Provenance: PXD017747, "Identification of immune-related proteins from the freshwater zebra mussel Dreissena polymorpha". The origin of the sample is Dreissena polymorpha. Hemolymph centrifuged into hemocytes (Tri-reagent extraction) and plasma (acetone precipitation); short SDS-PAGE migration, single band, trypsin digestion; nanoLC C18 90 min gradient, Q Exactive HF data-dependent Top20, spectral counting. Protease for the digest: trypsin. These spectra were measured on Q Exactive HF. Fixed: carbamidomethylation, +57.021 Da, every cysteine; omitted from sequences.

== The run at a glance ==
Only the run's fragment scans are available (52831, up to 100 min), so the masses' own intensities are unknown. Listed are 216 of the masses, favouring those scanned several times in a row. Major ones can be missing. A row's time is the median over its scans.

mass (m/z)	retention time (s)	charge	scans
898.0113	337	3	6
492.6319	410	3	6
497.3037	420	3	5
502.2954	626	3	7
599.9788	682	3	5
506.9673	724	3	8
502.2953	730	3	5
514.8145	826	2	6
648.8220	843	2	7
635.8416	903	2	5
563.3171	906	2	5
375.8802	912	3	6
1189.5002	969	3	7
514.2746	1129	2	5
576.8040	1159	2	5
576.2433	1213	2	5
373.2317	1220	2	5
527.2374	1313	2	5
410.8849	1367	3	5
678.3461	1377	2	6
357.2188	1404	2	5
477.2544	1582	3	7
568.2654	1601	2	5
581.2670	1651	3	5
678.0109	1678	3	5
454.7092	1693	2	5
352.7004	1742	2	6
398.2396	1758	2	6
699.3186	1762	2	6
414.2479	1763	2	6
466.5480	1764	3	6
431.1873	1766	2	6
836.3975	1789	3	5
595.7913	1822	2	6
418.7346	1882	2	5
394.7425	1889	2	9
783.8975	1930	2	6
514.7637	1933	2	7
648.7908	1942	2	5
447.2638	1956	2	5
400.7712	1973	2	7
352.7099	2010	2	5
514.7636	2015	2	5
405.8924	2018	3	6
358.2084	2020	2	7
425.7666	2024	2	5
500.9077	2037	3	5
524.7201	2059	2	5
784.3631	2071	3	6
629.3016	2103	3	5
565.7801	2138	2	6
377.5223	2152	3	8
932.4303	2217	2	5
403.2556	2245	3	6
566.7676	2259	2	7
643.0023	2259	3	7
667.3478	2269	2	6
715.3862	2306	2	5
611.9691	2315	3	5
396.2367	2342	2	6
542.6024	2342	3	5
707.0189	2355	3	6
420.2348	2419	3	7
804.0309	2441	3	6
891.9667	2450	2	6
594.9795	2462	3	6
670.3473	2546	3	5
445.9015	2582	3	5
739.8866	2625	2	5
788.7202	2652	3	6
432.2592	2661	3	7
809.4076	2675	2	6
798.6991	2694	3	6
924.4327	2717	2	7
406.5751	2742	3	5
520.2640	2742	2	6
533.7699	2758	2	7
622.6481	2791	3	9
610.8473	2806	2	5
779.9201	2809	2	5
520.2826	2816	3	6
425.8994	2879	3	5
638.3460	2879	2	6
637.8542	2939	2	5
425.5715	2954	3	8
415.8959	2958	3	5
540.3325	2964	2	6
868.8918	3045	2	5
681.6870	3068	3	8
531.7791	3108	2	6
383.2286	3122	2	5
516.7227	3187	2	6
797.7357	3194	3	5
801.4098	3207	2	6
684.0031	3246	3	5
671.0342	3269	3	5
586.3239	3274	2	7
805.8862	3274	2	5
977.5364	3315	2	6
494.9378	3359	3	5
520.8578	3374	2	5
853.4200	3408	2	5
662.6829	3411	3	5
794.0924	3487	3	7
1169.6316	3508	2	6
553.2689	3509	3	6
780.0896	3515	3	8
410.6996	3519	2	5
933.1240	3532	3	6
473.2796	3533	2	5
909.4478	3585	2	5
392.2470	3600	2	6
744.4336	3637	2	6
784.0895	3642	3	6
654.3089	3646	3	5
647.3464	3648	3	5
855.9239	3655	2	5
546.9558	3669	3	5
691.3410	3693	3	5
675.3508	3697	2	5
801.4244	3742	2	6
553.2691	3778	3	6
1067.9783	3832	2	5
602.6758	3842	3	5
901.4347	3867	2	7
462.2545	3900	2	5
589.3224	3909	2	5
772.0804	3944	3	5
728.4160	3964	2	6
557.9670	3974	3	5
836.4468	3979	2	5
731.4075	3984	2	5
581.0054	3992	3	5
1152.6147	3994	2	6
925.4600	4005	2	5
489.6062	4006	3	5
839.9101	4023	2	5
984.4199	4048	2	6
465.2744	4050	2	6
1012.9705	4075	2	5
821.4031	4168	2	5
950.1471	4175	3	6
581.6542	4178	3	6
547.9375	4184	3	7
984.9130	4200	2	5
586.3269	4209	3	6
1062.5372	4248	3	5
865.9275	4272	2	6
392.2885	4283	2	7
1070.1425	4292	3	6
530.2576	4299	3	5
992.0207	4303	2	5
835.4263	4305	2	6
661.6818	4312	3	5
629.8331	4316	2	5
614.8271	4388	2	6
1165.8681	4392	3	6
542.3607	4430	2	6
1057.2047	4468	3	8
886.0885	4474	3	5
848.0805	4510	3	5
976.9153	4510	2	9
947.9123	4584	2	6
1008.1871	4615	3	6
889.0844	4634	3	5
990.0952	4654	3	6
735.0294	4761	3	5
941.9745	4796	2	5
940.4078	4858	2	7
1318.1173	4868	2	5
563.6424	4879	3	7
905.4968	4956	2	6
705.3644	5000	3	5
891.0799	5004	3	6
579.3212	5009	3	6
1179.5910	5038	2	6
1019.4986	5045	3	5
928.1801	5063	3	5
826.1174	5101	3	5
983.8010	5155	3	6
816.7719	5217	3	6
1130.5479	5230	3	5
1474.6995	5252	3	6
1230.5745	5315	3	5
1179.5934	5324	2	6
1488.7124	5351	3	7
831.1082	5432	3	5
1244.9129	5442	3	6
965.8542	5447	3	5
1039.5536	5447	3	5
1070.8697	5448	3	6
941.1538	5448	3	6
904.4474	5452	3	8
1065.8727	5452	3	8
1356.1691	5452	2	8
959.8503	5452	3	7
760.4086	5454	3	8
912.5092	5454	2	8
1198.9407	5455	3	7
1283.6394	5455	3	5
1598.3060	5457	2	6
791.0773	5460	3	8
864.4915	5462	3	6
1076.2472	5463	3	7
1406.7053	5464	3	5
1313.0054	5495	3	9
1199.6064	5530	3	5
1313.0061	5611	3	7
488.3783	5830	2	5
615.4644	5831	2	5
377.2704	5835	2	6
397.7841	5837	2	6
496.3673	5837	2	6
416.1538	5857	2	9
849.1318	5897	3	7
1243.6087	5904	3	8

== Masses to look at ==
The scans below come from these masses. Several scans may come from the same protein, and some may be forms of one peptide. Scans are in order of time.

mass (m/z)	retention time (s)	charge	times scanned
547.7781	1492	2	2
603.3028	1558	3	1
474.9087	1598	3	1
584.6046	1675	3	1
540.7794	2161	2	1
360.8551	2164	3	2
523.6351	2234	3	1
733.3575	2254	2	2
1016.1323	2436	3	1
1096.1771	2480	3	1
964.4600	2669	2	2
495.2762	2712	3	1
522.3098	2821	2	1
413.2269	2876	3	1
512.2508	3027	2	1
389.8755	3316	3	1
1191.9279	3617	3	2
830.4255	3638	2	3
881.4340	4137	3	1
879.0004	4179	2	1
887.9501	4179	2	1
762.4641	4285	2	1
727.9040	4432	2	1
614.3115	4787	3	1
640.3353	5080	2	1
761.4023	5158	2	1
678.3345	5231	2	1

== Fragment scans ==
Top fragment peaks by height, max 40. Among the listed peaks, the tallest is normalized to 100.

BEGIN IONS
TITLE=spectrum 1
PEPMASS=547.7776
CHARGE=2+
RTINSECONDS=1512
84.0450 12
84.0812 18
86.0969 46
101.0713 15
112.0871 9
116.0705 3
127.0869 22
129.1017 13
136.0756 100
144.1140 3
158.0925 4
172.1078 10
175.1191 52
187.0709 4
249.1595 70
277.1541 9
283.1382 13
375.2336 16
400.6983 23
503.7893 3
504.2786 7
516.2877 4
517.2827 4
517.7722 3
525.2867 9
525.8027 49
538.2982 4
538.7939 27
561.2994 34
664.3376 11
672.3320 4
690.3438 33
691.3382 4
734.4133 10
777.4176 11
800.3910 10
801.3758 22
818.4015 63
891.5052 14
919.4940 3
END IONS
Identified fragments: 136.0756: Imm-Y, 249.1595: a2, 818.4015: y7, 175.1191: y1, 86.0969: Imm-L/I, 561.2994: y5, 690.3438: y6, 400.6983: y7-H2O²⁺, 801.3758: y7-NH3, 375.2336: y3, 101.0713: Imm-Q, 84.0450: Imm-E-H2O, 800.3910: y7-H2O, 277.1541: b2, 112.0871: Imm-R-NH3, 504.2786: y4, 158.0925: y1-NH3, 187.0709: internal EG, 672.3320: y6-H2O
Best candidate: YIQEGETVR (0.99)
Source protein: Uncharacterized protein (DPMN_116263, A0A9D4QTE2)

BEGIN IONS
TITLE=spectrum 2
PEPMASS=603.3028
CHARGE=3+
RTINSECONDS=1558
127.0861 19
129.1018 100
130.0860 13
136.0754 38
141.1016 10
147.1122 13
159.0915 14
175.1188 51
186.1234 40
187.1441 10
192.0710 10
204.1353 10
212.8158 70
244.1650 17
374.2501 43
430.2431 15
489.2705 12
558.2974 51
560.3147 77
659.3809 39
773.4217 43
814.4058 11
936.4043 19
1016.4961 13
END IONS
Identified fragments: 560.3147: y5, 175.1188: y1, 374.2501: y3, 773.4217: y7, 186.1234: b2, 659.3809: y6, 936.4043: b9
Best candidate: GKEFDSGTNVNVADAKR (0.99)
Source protein: Caspase-3 (DPMN_098224, A0A9D4LD61)

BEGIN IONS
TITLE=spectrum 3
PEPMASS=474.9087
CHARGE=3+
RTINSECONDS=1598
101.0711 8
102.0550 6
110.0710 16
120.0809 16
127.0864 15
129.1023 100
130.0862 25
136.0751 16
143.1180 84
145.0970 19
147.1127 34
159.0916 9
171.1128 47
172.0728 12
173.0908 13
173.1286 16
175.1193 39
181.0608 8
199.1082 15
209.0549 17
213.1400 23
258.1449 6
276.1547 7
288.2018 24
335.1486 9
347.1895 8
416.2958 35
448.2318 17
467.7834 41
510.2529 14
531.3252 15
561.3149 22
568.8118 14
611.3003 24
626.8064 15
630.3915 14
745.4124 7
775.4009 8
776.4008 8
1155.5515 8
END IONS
Identified fragments: 129.1023: y1-H2O, 143.1180: a2, 171.1128: b2, 147.1127: y1, 130.0862: y1-NH3, 611.3003: y5, 448.2318: b9-H2O²⁺, 136.0751: Imm-Y, 626.8064: y11²⁺, 510.2529: y4, 347.1895: y3, 1155.5515: y10, 276.1547: y2, 102.0550: Imm-E, 258.1449: y2-H2O
Best candidate: AVPTDEAKTYAEK (0.99)
Source protein: Ras-related protein Rab-11A (DPMN_038394, A0A9D4MGM6)

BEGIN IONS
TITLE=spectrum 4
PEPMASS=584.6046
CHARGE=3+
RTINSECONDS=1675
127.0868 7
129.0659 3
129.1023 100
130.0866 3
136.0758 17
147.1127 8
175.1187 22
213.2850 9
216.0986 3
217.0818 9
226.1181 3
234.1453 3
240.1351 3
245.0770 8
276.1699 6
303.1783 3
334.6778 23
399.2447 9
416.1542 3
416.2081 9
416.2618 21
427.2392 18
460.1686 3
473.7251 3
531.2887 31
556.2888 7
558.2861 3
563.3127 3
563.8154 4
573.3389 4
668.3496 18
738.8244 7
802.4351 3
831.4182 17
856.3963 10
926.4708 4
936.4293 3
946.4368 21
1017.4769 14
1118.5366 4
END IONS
Identified fragments: 531.2887: y4, 334.6778: y5²⁺, 175.1187: y1, 416.2618: y3, 946.4368: y7, 668.3496: y5, 136.0758: Imm-Y, 831.4182: y6, 1017.4769: y8, 217.0818: internal DE-CO, 416.2081: y6²⁺, 245.0770: internal DE, 738.8244: y12²⁺, 276.1699: b2, 1118.5366: y9, 416.1542: internal DYH, 216.0986: internal NT, 473.7251: y7²⁺, 460.1686: internal DENT, 303.1783: y2
Best candidate: FKDENTADYHDLQR (0.99)
Source protein: Uncharacterized protein (DPMN_116263, A0A9D4QTE2)

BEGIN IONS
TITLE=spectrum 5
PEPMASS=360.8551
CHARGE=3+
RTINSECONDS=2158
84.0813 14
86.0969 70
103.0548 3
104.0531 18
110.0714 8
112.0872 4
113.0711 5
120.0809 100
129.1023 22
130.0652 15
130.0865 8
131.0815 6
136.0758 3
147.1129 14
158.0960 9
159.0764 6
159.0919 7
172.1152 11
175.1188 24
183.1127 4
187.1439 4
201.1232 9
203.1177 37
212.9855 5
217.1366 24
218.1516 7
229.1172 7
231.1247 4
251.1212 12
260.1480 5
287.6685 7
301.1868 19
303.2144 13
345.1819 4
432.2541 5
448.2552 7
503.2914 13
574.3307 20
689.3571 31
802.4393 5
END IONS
Identified fragments: 120.0809: Imm-F, 86.0969: Imm-L/I, 689.3571: y6, 175.1188: y1, 574.3307: y5, 104.0531: Imm-M, 84.0813: Imm-K-NH3, 503.2914: y4, 303.2144: y2, 251.1212: a2, 201.1232: internal LD-CO, 229.1172: internal LD, 287.6685: y5²⁺, 432.2541: y3, 802.4393: y7, 112.0872: Imm-R-NH3, 345.1819: y6²⁺
Best candidate: FMLDAAEKR (0.99)
Source protein: NAD(P)-binding domain-containing protein (DPMN_133968, A0A9D4FWD1)

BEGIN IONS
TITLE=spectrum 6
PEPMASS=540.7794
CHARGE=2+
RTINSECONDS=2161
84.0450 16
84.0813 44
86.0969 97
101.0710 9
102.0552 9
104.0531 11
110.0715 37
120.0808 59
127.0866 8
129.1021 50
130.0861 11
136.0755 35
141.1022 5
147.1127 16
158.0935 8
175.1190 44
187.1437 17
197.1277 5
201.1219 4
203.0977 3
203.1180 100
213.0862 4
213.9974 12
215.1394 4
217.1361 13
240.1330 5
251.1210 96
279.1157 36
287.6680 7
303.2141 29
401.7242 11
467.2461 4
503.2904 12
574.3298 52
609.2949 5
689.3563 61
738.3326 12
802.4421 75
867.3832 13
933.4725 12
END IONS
Same neutral mass as scan 5, at another charge and at about the same time. Shared peaks include scan 5's y1, y2, y4, y5, y5²⁺, y6 and y7.
Identified fragments: 86.0969: Imm-L/I, 251.1210: a2, 802.4421: y7, 689.3563: y6, 120.0808: Imm-F, 574.3298: y5, 175.1190: y1, 84.0813: Imm-K-NH3, 279.1157: b2, 303.2141: y2, 84.0450: Imm-E-H2O, 503.2904: y4, 933.4725: y8, 401.7242: y7²⁺, 104.0531: Imm-M, 102.0552: Imm-E, 158.0935: y1-NH3, 287.6680: y5²⁺, 467.2461: y8²⁺
Best candidate: FMLDAAEKR (0.99)
Source protein: NAD(P)-binding domain-containing protein (DPMN_133968, A0A9D4FWD1)

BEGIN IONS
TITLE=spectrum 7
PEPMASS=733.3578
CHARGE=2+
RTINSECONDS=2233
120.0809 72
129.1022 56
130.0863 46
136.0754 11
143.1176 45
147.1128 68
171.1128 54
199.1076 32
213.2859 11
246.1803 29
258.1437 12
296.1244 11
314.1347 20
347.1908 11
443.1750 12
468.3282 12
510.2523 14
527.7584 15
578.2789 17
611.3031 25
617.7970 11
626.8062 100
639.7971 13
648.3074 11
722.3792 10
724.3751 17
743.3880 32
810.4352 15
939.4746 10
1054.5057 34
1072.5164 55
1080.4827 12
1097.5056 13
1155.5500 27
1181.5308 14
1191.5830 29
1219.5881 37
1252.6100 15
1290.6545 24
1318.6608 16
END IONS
Identified fragments: nothing assigned
Best candidate: none found

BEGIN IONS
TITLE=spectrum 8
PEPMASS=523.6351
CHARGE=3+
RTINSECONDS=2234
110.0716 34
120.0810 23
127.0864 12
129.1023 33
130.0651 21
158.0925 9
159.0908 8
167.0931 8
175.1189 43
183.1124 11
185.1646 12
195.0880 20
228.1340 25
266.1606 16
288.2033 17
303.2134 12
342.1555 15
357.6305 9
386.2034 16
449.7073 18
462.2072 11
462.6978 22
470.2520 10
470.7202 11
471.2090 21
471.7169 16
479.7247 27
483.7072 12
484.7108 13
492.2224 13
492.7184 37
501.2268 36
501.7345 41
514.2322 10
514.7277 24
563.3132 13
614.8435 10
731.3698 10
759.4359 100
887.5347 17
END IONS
Identified fragments: 759.4359: y7, 175.1189: y1, 110.0716: Imm-H, 228.1340: b3, 120.0810: Imm-F, 887.5347: y8, 342.1555: internal FGH, 563.3132: y5, 470.2520: internal FGHK, 614.8435: y11²⁺, 158.0925: y1-NH3
Best candidate: GAVIFGHKPVSITSR (0.90)
Source protein: Uncharacterized protein (DPMN_116263, A0A9D4QTE2)

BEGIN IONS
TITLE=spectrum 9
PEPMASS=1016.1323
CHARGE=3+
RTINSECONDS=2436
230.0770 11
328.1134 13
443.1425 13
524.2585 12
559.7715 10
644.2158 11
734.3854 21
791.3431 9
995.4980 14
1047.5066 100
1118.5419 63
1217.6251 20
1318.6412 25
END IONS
Identified fragments: 1047.5066: y10, 1118.5419: y11, 1318.6412: y13, 734.3854: y7, 1217.6251: y12, 328.1134: internal PDD, 443.1425: internal PDDD, 524.2585: y10²⁺, 230.0770: b2, 644.2158: internal PDDDNS, 559.7715: y11²⁺
Best candidate: DNPDDDNSPSNNVQTITVAPTDNSSGNKK isolated at M+2 (0.55)
Source protein: Ras-related protein Rab-11A (DPMN_038394, A0A9D4MGM6), if the peptide is right

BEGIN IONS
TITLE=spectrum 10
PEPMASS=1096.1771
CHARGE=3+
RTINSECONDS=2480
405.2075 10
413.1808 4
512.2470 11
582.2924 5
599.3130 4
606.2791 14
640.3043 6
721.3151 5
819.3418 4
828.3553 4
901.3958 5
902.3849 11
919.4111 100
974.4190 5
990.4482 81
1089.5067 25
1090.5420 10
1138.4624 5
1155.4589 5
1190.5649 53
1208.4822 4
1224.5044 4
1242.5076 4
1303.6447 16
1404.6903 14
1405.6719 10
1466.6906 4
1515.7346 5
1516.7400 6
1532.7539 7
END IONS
Identified fragments: 919.4111: y9, 990.4482: y10, 1190.5649: y12, 1089.5067: y11, 1303.6447: y13, 1404.6903: y14, 606.2791: y6, 902.3849: y9-NH3, 512.2470: internal PSNNV, 405.2075: y4, 1532.7539: y15, 640.3043: internal PSNNVQ, 1516.7400: y15-NH3 M+1, 582.2924: b5-NH3, 1515.7346: y15-NH3, 721.3151: y7, 1138.4624: b10-NH3, 901.3958: y9-H2O, 1242.5076: b11, 1224.5044: b11-H2O, 599.3130: b5, 819.3418: b15-NH3²⁺
Best candidate: QIKDNPDDDNSPSNNVQTITVAPTDNSSGNK isolated at M+1 (0.85)
Source protein: Ras-related protein Rab-11A (DPMN_038394, A0A9D4MGM6)

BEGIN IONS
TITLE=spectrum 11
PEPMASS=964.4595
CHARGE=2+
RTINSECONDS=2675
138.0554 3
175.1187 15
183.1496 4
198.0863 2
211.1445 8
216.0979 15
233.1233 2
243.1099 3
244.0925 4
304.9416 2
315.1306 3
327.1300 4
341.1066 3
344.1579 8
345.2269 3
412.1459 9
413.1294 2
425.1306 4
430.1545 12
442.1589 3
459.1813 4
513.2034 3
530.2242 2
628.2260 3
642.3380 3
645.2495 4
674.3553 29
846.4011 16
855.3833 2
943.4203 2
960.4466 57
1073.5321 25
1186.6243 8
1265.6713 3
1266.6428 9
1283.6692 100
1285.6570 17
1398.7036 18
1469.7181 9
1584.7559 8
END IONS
Identified fragments: 1283.6692: y12, 960.4466: y9, 674.3553: y6, 1073.5321: y10, 1398.7036: y13, 846.4011: y8, 216.0979: b2, 175.1187: y1, 430.1545: internal QDAD, 1469.7181: y14, 1266.6428: y12-NH3, 344.1579: b3, 1186.6243: y11, 211.1445: internal PL, 1584.7559: y15, 183.1496: internal PL-CO, 244.0925: internal QD, 645.2495: b6, 327.1300: b3-NH3, 459.1813: b4, 243.1099: internal NQ, 642.3380: y12²⁺, 315.1306: internal QDA, 345.2269: y3, 1265.6713: y12-H2O, 513.2034: b5-NH3, 442.1589: b4-NH3, 628.2260: b6-NH3, 855.3833: b8, 943.4203: y9-NH3, 530.2242: b5, 198.0863: b2-H2O
Best candidate: TNQDADPLINGDSQNAVR (0.99)
Source protein: Uncharacterized protein (DPMN_055764, A0A9D4CT93)

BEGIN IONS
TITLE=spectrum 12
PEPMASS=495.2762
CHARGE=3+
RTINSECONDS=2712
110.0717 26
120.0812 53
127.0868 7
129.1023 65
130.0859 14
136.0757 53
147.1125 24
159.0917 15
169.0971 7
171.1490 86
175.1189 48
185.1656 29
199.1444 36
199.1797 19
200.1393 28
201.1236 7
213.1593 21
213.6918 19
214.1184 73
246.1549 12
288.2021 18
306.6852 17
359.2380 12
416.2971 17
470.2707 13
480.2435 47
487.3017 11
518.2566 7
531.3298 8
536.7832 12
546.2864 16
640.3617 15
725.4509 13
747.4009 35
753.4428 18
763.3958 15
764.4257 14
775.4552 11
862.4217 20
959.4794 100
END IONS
Identified fragments: 959.4794: y8, 171.1490: a2, 214.1184: internal VN, 175.1189: y1, 480.2435: y8²⁺, 199.1444: b2, 747.4009: y6, 200.1393: y3-NH3²⁺, 862.4217: y7, 288.2021: y2, 416.2971: y3, 536.7832: y9²⁺, 531.3298: y4
Best candidate: VVVNLPDSEDKIR (0.99)
Source protein: Uncharacterized protein (DPMN_116263, A0A9D4QTE2)

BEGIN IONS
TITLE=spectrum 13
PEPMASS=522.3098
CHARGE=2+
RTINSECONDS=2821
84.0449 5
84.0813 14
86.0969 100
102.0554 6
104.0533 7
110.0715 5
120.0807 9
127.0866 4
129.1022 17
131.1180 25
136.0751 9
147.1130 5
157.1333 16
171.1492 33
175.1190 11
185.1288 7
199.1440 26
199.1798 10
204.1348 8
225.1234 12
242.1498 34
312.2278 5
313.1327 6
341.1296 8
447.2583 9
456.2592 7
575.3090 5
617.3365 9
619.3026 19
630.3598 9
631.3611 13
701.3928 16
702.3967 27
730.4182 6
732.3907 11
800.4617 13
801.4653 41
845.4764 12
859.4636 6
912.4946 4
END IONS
Identified fragments: 86.0969: Imm-L/I, 171.1492: a2, 199.1440: b2, 619.3026: y7, 129.1022: y1-H2O, 84.0813: Imm-K-NH3, 845.4764: y9, 732.3907: y8, 447.2583: y5, 204.1348: y2, 147.1130: y1, 312.2278: b3
Best candidate: VVLIGDSGVGK (0.99)
Source protein: Ras-related protein Rab-11A (DPMN_038394, A0A9D4MGM6)

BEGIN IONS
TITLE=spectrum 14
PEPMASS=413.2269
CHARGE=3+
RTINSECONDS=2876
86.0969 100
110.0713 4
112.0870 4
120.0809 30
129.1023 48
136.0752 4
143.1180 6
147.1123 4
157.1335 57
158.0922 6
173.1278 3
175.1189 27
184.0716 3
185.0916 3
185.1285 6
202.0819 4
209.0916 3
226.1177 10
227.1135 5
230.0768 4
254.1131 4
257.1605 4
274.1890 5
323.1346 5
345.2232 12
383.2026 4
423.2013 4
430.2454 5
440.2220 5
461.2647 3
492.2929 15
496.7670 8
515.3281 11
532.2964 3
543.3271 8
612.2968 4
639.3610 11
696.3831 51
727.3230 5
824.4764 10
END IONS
Identified fragments: 86.0969: Imm-L/I, 157.1335: a2, 696.3831: y6, 120.0809: Imm-F, 175.1189: y1, 492.2929: y4, 345.2232: y3, 639.3610: y5, 824.4764: y7, 185.1285: b2, 158.0922: y1-NH3, 274.1890: y2, 423.2013: internal GFFA, 202.0819: internal ND-CO, 112.0870: Imm-R-NH3, 230.0768: internal ND, 257.1605: y2-NH3
Best candidate: AINDKGFFAVR (0.99)
Source protein: Uncharacterized protein (DPMN_055764, A0A9D4CT93)

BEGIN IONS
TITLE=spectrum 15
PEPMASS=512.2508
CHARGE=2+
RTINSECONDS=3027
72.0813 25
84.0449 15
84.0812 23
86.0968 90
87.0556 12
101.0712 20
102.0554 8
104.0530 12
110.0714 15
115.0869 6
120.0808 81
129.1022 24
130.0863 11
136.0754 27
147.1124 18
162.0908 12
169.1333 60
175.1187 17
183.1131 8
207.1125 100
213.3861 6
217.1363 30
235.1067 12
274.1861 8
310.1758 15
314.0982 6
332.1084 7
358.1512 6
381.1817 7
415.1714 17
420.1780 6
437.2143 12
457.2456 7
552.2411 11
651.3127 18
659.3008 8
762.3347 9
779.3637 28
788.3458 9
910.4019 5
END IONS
Identified fragments: 86.0968: Imm-L/I, 120.0808: Imm-F, 217.1363: a2, 779.3637: y6, 72.0813: Imm-V, 101.0712: Imm-Q, 651.3127: y5, 84.0449: Imm-Q-NH3, 104.0530: Imm-M, 437.2143: y3, 552.2411: y4, 762.3347: y6-NH3, 381.1817: y6-H2O²⁺, 910.4019: y7
Best candidate: LMQVDRDF (0.99)
Source protein: Uncharacterized protein (DPMN_035441, A0A9D4M9P1)

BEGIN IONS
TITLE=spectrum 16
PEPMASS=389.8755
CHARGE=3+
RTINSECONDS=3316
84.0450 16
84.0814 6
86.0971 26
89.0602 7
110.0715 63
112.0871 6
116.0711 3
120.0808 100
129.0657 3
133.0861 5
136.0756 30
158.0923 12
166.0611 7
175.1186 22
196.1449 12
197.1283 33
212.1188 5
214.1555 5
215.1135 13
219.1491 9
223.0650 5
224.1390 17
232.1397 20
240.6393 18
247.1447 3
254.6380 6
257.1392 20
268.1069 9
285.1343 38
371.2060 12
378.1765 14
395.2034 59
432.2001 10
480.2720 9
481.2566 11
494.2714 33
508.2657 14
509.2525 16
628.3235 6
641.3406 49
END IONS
Identified fragments: 120.0808: Imm-F, 110.0715: Imm-H, 395.2034: y3, 641.3406: y5, 285.1343: internal FH, 494.2714: y4, 136.0756: Imm-Y, 86.0971: Imm-L/I, 175.1186: y1, 232.1397: y2, 257.1392: internal FH-CO, 224.1390: b2-H2O, 84.0450: Imm-Q-NH3, 509.2525: b4-NH3, 508.2657: b4-H2O, 378.1765: y3-NH3, 215.1135: y2-NH3, 158.0923: y1-NH3, 371.2060: b3-H2O, 432.2001: internal FHF, 219.1491: internal FV-CO, 254.6380: b4-H2O²⁺, 112.0871: Imm-R-NH3, 214.1555: a2, 247.1447: internal FV
Best candidate: QLFHFVYGR isolated at M+1 (0.99)
Source protein: Deoxyribose-phosphate aldolase (DPMN_040983, A0A9D4HVP5)

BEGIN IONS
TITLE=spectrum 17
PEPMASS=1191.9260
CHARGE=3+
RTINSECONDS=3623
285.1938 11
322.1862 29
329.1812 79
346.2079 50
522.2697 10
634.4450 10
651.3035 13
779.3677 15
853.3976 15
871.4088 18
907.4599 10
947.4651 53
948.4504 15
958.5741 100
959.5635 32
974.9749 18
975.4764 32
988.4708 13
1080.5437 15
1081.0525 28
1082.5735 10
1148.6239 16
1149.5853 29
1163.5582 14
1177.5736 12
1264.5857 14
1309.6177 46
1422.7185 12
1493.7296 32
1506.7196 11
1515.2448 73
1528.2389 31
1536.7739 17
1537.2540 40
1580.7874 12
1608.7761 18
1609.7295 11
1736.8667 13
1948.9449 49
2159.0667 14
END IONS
Identified fragments: nothing assigned
Best candidate: no confident match

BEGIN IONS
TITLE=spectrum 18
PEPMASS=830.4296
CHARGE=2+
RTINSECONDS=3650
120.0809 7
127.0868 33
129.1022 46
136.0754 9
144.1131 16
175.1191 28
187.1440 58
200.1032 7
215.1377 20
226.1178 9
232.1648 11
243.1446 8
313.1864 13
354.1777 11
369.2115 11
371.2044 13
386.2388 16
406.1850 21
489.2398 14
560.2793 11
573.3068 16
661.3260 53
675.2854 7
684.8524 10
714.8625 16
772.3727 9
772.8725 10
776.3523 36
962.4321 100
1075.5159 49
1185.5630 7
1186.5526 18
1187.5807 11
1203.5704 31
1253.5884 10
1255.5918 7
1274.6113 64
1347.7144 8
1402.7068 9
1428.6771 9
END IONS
Identified fragments: 962.4321: y8, 1274.6113: y11, 187.1440: a2, 661.3260: y6, 1075.5159: y9, 776.3523: y7, 1203.5704: y10, 175.1191: y1, 215.1377: b2, 1186.5526: y10-NH3, 386.2388: b3, 489.2398: y4, 371.2044: internal K[Carbamyl]AQ, 313.1864: internal AQI, 560.2793: y5, 369.2115: b3-NH3, 1428.6771: y12-NH3, 243.1446: internal K[Carbamyl]A, 200.1032: internal AQ, 1185.5630: y10-H2O
Best candidate: TIK[Carbamyl]AQIWDTAGQER (0.90)
Source protein: Ras-related protein Rab-11A (DPMN_038394, A0A9D4MGM6)

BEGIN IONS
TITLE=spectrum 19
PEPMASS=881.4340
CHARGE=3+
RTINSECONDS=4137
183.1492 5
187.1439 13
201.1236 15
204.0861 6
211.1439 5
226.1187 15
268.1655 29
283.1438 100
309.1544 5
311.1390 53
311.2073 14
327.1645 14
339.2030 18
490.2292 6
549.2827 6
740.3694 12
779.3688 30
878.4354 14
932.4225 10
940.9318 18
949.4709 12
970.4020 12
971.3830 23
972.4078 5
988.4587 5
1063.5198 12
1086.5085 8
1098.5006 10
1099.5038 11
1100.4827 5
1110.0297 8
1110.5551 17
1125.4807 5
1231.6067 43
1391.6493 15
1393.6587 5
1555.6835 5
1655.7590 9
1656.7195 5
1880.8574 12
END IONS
Identified fragments: 283.1438: a2, 311.1390: b2, 1231.6067: y11, 779.3688: y6, 268.1655: internal LPG, 339.2030: internal PGLA, 940.9318: y16²⁺, 226.1187: internal PQ, 201.1236: internal VT, 1391.6493: y12, 878.4354: y7, 327.1645: internal PQT, 949.4709: y8, 1880.8574: y16, 1063.5198: y9, 932.4225: y16-NH3²⁺, 1655.7590: y14, 1110.0297: y20²⁺, 490.2292: internal PQTY, 549.2827: y4, 183.1492: internal LP-CO, 1393.6587: b12-H2O, 211.1439: internal LP, 309.1544: internal PQT-H2O
Best candidate: FYLPGLAPQTYCPANAVTENCKK (0.99)
Source protein: Transmembrane 9 superfamily member (DPMN_138127, A0A9D4JH00)

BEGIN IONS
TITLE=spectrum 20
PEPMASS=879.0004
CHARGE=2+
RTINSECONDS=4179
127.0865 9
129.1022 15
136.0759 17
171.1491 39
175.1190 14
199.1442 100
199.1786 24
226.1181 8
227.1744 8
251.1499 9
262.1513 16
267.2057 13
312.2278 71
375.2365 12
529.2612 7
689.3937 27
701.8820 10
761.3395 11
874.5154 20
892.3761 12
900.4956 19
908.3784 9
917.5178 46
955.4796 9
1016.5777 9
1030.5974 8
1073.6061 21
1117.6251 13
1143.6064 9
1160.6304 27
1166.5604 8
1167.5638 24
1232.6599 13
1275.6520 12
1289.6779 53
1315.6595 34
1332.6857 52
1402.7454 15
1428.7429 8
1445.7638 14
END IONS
Against scan 13, the neutral mass is about 713.38 Da heavier. Recurring here: scan 13's b2 and b3. Moved by the same mass: that scan's y2 to 917.5178 (y8 here), y5 to 1160.6304 (y11 here), y7 to 1332.6857 (y13 here), y8 to 1445.7638 (y14 here).
Identified fragments: 199.1442: b2, 312.2278: b3, 1332.6857: y13, 917.5178: y8, 171.1491: a2, 1315.6595: y13-NH3, 1160.6304: y11, 689.3937: y6, 199.1786: internal LI-CO, 1073.6061: y10, 900.4956: y8-NH3, 262.1513: y2, 1445.7638: y14, 175.1190: y1, 375.2365: y3, 1275.6520: y12, 1016.5777: y9, 1143.6064: y11-NH3, 227.1744: internal LI, 1428.7429: y14-NH3
Best candidate: VVLIGDSGVGK[Carbamyl]SNLLSR (0.90)
Source protein: Ras-related protein Rab-11A (DPMN_038394, A0A9D4MGM6)

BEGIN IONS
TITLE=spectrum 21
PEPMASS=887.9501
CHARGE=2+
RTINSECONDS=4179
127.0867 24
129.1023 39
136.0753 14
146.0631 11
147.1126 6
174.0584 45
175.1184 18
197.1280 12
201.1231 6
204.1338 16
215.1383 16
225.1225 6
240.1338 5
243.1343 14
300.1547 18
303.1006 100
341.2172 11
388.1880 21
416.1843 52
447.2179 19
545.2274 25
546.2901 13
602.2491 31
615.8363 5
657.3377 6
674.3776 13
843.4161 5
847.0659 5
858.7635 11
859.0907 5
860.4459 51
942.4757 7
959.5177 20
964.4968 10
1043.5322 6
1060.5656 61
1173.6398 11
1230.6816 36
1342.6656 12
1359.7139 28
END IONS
Identified fragments: 303.1006: b2, 1060.5656: y10, 416.1843: b3, 860.4459: y8, 174.0584: b1, 129.1023: y1-H2O, 1230.6816: y12, 602.2491: b5, 1359.7139: y13, 545.2274: b4, 388.1880: a3, 959.5177: y9, 447.2179: y4, 300.1547: internal IEG, 215.1383: internal IT, 204.1338: y2, 243.1343: internal EI, 674.3776: y6, 546.2901: y5, 197.1280: internal IT-H2O, 1173.6398: y11, 146.0631: a1, 942.4757: y9-NH3, 225.1225: internal EI-H2O, 147.1126: y1, 1043.5322: y10-NH3, 201.1231: internal TV, 843.4161: y8-NH3, 615.8363: y12²⁺
Best candidate: [Acetyl]-MEIEGITVGEKVNEGK (0.99)
Source protein: PurE domain-containing protein (DPMN_107714, A0A9D4QK77)

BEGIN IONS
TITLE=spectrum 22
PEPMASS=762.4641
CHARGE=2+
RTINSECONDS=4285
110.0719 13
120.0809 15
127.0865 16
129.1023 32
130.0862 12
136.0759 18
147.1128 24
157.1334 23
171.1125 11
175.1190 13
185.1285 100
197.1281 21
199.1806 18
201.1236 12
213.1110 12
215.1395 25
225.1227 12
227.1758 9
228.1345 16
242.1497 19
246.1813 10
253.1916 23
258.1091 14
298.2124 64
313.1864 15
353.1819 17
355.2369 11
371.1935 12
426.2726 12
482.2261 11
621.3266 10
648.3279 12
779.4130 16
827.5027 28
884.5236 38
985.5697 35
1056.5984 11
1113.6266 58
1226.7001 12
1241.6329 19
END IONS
Identified fragments: 185.1285: b2, 298.2124: b3, 1113.6266: y12, 884.5236: y9, 985.5697: y10, 129.1023: y1-H2O, 827.5027: y8, 147.1128: y1, 157.1334: a2, 242.1497: internal LQ, 199.1806: internal LL-CO, 228.1345: internal QV, 130.0862: y1-NH3, 1226.7001: y13, 171.1125: internal LG, 1056.5984: y11, 355.2369: internal ALLG, 246.1813: y2, 227.1758: internal LL
Best candidate: IALLGATGPSGLQVVK (0.99)
Source protein: NAD(P)-binding domain-containing protein (DPMN_133968, A0A9D4FWD1)

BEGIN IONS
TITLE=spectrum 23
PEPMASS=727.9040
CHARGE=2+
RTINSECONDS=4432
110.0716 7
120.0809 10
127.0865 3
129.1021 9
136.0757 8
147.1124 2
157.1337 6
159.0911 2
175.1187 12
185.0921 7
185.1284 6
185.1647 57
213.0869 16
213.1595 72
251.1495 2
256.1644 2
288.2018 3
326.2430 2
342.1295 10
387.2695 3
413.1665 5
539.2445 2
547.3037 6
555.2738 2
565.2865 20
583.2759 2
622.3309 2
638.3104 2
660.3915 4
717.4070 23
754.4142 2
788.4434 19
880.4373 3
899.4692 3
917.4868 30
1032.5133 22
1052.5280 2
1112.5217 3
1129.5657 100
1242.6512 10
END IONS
Identified fragments: 1129.5657: y10, 213.1595: b2, 185.1647: a2, 917.4868: y8, 717.4070: y6, 1032.5133: y9, 565.2865: y10²⁺, 788.4434: y7, 213.0869: internal PD, 175.1187: y1, 342.1295: internal PDE, 1242.6512: y11, 185.0921: internal PD-CO, 547.3037: y4, 413.1665: internal PDEA, 660.3915: y5, 288.2018: y2, 899.4692: y8-H2O, 387.2695: y3, 326.2430: b3, 583.2759: internal PDEAGL
Best candidate: VIIPDEAGLCVLR (0.99)
Source protein: Uncharacterized protein (DPMN_116263, A0A9D4QTE2)

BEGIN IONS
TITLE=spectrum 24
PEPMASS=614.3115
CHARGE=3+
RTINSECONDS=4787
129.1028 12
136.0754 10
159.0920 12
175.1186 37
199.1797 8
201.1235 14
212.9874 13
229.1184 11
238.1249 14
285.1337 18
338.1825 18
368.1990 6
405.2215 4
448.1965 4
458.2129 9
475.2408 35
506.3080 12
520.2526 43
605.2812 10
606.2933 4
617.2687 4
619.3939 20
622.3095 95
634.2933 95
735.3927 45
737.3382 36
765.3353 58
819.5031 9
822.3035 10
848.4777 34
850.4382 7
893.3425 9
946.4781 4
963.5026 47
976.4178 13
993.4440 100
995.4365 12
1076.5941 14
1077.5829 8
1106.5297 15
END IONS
Identified fragments: 622.3095: y5, 765.3353: b6, 963.5026: y8, 735.3927: y6, 175.1186: y1, 737.3382: a6, 1106.5297: b9, 1076.5941: y9, 605.2812: y5-NH3, 368.1990: y6²⁺, 946.4781: y8-NH3, 448.1965: internal GSM[Oxidation]R
Best candidate: AS[Phospho]EQRLLVEIGSM[Oxidation]RR (0.60)
Source protein: Nucleoprotein TPR/MLP1-2 domain-containing protein (DPMN_082895, A0A9D4BAK3), if the peptide is right

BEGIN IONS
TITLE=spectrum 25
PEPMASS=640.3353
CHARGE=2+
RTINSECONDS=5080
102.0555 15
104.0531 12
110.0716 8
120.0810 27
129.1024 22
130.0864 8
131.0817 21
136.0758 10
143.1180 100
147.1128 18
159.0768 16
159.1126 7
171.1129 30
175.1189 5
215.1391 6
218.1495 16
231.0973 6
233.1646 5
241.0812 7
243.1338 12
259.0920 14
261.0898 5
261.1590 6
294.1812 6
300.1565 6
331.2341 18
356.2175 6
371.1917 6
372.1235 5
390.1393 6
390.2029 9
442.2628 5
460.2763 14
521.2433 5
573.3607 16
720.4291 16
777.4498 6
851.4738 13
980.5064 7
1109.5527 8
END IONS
Identified fragments: 143.1180: a2, 171.1129: b2, 120.0810: Imm-F, 129.1024: y1-H2O, 331.2341: y3, 147.1128: y1, 573.3607: y5, 720.4291: y6, 218.1495: y2, 102.0555: Imm-E, 460.2763: y4, 259.0920: internal EE, 851.4738: y7, 104.0531: Imm-M, 243.1338: internal IE, 390.2029: internal FLE, 1109.5527: y9, 130.0864: y1-NH3, 980.5064: y8, 241.0812: internal EE-H2O, 261.1590: internal FL, 231.0973: internal EE-CO, 356.2175: internal LEL, 300.1565: b3, 215.1391: internal IE-CO, 442.2628: y4-H2O, 261.0898: internal EM, 521.2433: internal EMFL, 233.1646: internal FL-CO
Best candidate: GIEEMFLELAK (0.99)
Source protein: Ras-related protein Rab-21 (DPMN_040921, A0A9D4HVH8)

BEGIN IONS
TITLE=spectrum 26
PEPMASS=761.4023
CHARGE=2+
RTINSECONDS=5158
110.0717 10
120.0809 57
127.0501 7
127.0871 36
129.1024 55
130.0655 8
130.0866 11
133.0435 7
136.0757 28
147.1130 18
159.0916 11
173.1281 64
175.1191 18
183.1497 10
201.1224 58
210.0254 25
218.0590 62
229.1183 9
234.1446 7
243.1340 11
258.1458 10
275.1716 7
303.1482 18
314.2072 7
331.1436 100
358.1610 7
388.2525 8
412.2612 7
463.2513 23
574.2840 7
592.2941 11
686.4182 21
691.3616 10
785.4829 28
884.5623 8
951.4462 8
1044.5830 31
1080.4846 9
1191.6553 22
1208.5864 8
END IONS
Identified fragments: 331.1436: b3, 218.0590: b2, 120.0809: Imm-F, 129.1024: y1-H2O, 1044.5830: y9, 785.4829: y7, 1191.6553: y10, 686.4182: y6, 303.1482: a3, 147.1130: y1, 130.0866: y1-NH3, 258.1458: y2-NH3, 884.5623: y8, 388.2525: y3, 275.1716: y2, 133.0435: a1
Best candidate: CGLFCVVANLLQK (0.99)
Source protein: protein-tyrosine-phosphatase (DPMN_080709, A0A9D4BU30)

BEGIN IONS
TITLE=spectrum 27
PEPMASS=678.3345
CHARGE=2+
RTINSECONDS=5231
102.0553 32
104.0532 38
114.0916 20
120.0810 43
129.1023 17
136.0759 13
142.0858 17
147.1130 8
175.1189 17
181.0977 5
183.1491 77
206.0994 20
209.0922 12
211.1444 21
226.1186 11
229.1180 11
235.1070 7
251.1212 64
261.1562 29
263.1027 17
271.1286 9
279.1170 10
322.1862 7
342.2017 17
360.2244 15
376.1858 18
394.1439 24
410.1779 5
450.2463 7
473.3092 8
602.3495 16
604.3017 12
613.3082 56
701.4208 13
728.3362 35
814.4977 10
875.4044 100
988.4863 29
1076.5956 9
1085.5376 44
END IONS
Identified fragments: 875.4044: y6, 183.1491: internal PI-CO, 613.3082: y4, 1085.5376: y8, 120.0810: Imm-F, 728.3362: y5, 102.0553: Imm-E, 988.4863: y7, 211.1444: internal PI, 114.0916: a1, 376.1858: internal IFD, 175.1189: y1, 263.1027: internal FD, 142.0858: b1, 136.0759: Imm-Y, 271.1286: b2, 450.2463: y3, 322.1862: y2, 235.1070: internal FD-CO
Best candidate: [Acetyl]-VEPIFDYQFR (0.99)
Source protein: Ras-related protein Rab-39B (DPMN_052612, A0A9D4CLT7)
Another precursor seems to contribute: MFDFLVELVNK, 2+, precursor 677.86. Ions: 147.1130: y1, 261.1562: y2, 279.1170: b2, 360.2244: y3, 394.1439: b3, 473.3092: y4, 602.3495: y5, 701.4208: y6, 814.4977: y7, 1076.5956: y9

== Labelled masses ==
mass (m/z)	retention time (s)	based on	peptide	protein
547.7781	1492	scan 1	YIQEGETVR	Uncharacterized protein (A0A9D4QTE2)
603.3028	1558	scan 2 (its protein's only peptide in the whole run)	GKEFDSGTNVNVADAKR	Caspase-3 (A0A9D4LD61) (rests on one peptide)
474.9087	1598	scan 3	AVPTDEAKTYAEK	Ras-related protein Rab-11A (A0A9D4MGM6)
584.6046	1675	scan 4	FKDENTADYHDLQR	Uncharacterized protein (A0A9D4QTE2)
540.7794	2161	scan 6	FMLDAAEKR	NAD(P)-binding domain-containing protein (A0A9D4FWD1)
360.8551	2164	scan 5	FMLDAAEKR	NAD(P)-binding domain-containing protein (A0A9D4FWD1)
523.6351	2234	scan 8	GAVIFGHKPVSITSR	Uncharacterized protein (A0A9D4QTE2)
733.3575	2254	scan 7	no label	-
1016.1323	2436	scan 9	DNPDDDNSPSNNVQTITVAPTDNSSGNKK isolated at M+2 (uncertain)	Ras-related protein Rab-11A (A0A9D4MGM6), if the peptide is right
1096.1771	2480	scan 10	QIKDNPDDDNSPSNNVQTITVAPTDNSSGNK isolated at M+1	Ras-related protein Rab-11A (A0A9D4MGM6)
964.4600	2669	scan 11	TNQDADPLINGDSQNAVR	Uncharacterized protein (A0A9D4CT93)
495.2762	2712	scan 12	VVVNLPDSEDKIR	Uncharacterized protein (A0A9D4QTE2)
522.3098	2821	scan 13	VVLIGDSGVGK	Ras-related protein Rab-11A (A0A9D4MGM6)
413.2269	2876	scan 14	AINDKGFFAVR	Uncharacterized protein (A0A9D4CT93)
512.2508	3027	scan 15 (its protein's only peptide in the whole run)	LMQVDRDF	Uncharacterized protein (A0A9D4M9P1) (rests on one peptide)
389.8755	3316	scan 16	QLFHFVYGR isolated at M+1	Deoxyribose-phosphate aldolase (A0A9D4HVP5)
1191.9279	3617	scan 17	no label	-
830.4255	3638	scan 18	TIK[Carbamyl]AQIWDTAGQER	Ras-related protein Rab-11A (A0A9D4MGM6)
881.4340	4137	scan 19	FYLPGLAPQTYCPANAVTENCKK	Transmembrane 9 superfamily member (A0A9D4JH00)
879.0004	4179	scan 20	VVLIGDSGVGK[Carbamyl]SNLLSR	Ras-related protein Rab-11A (A0A9D4MGM6)
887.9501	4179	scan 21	[Acetyl]-MEIEGITVGEKVNEGK	PurE domain-containing protein (A0A9D4QK77)
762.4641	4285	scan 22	IALLGATGPSGLQVVK	NAD(P)-binding domain-containing protein (A0A9D4FWD1)
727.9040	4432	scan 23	VIIPDEAGLCVLR	Uncharacterized protein (A0A9D4QTE2)
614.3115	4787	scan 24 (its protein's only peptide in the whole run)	AS[Phospho]EQRLLVEIGSM[Oxidation]RR (uncertain)	Nucleoprotein TPR/MLP1-2 domain-containing protein (A0A9D4BAK3), if the peptide is right (rests on one peptide)
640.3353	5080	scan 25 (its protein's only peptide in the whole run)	GIEEMFLELAK	Ras-related protein Rab-21 (A0A9D4HVH8) (rests on one peptide)
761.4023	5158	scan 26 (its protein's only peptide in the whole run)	CGLFCVVANLLQK	protein-tyrosine-phosphatase (A0A9D4BU30) (rests on one peptide)
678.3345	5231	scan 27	[Acetyl]-VEPIFDYQFR	Ras-related protein Rab-39B (A0A9D4CLT7)

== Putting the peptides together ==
- Scans 1, 4, 8, 12 and 23: 5 peptides of Uncharacterized protein (DPMN_116263, A0A9D4QTE2). These scans cover residues 42-55, 174-201, 241-249 and 294-306 of its 338 residues.
- Scans 3, 10, 13, 18 and 20: 5 peptides of Ras-related protein Rab-11A (DPMN_038394, A0A9D4MGM6). These scans cover residues 14-30, 59-72, 133-145 and 180-210 of its 216 residues. Scan 9 may belong here too.
- Scans 5, 6 and 22: 2 peptides of NAD(P)-binding domain-containing protein (DPMN_133968, A0A9D4FWD1). These scans cover residues 3-18 and 198-206 of its 218 residues.
- Scans 11 and 14: 2 peptides of Uncharacterized protein (DPMN_055764, A0A9D4CT93). These scans cover residues 34-51 and 56-66 of its 163 residues.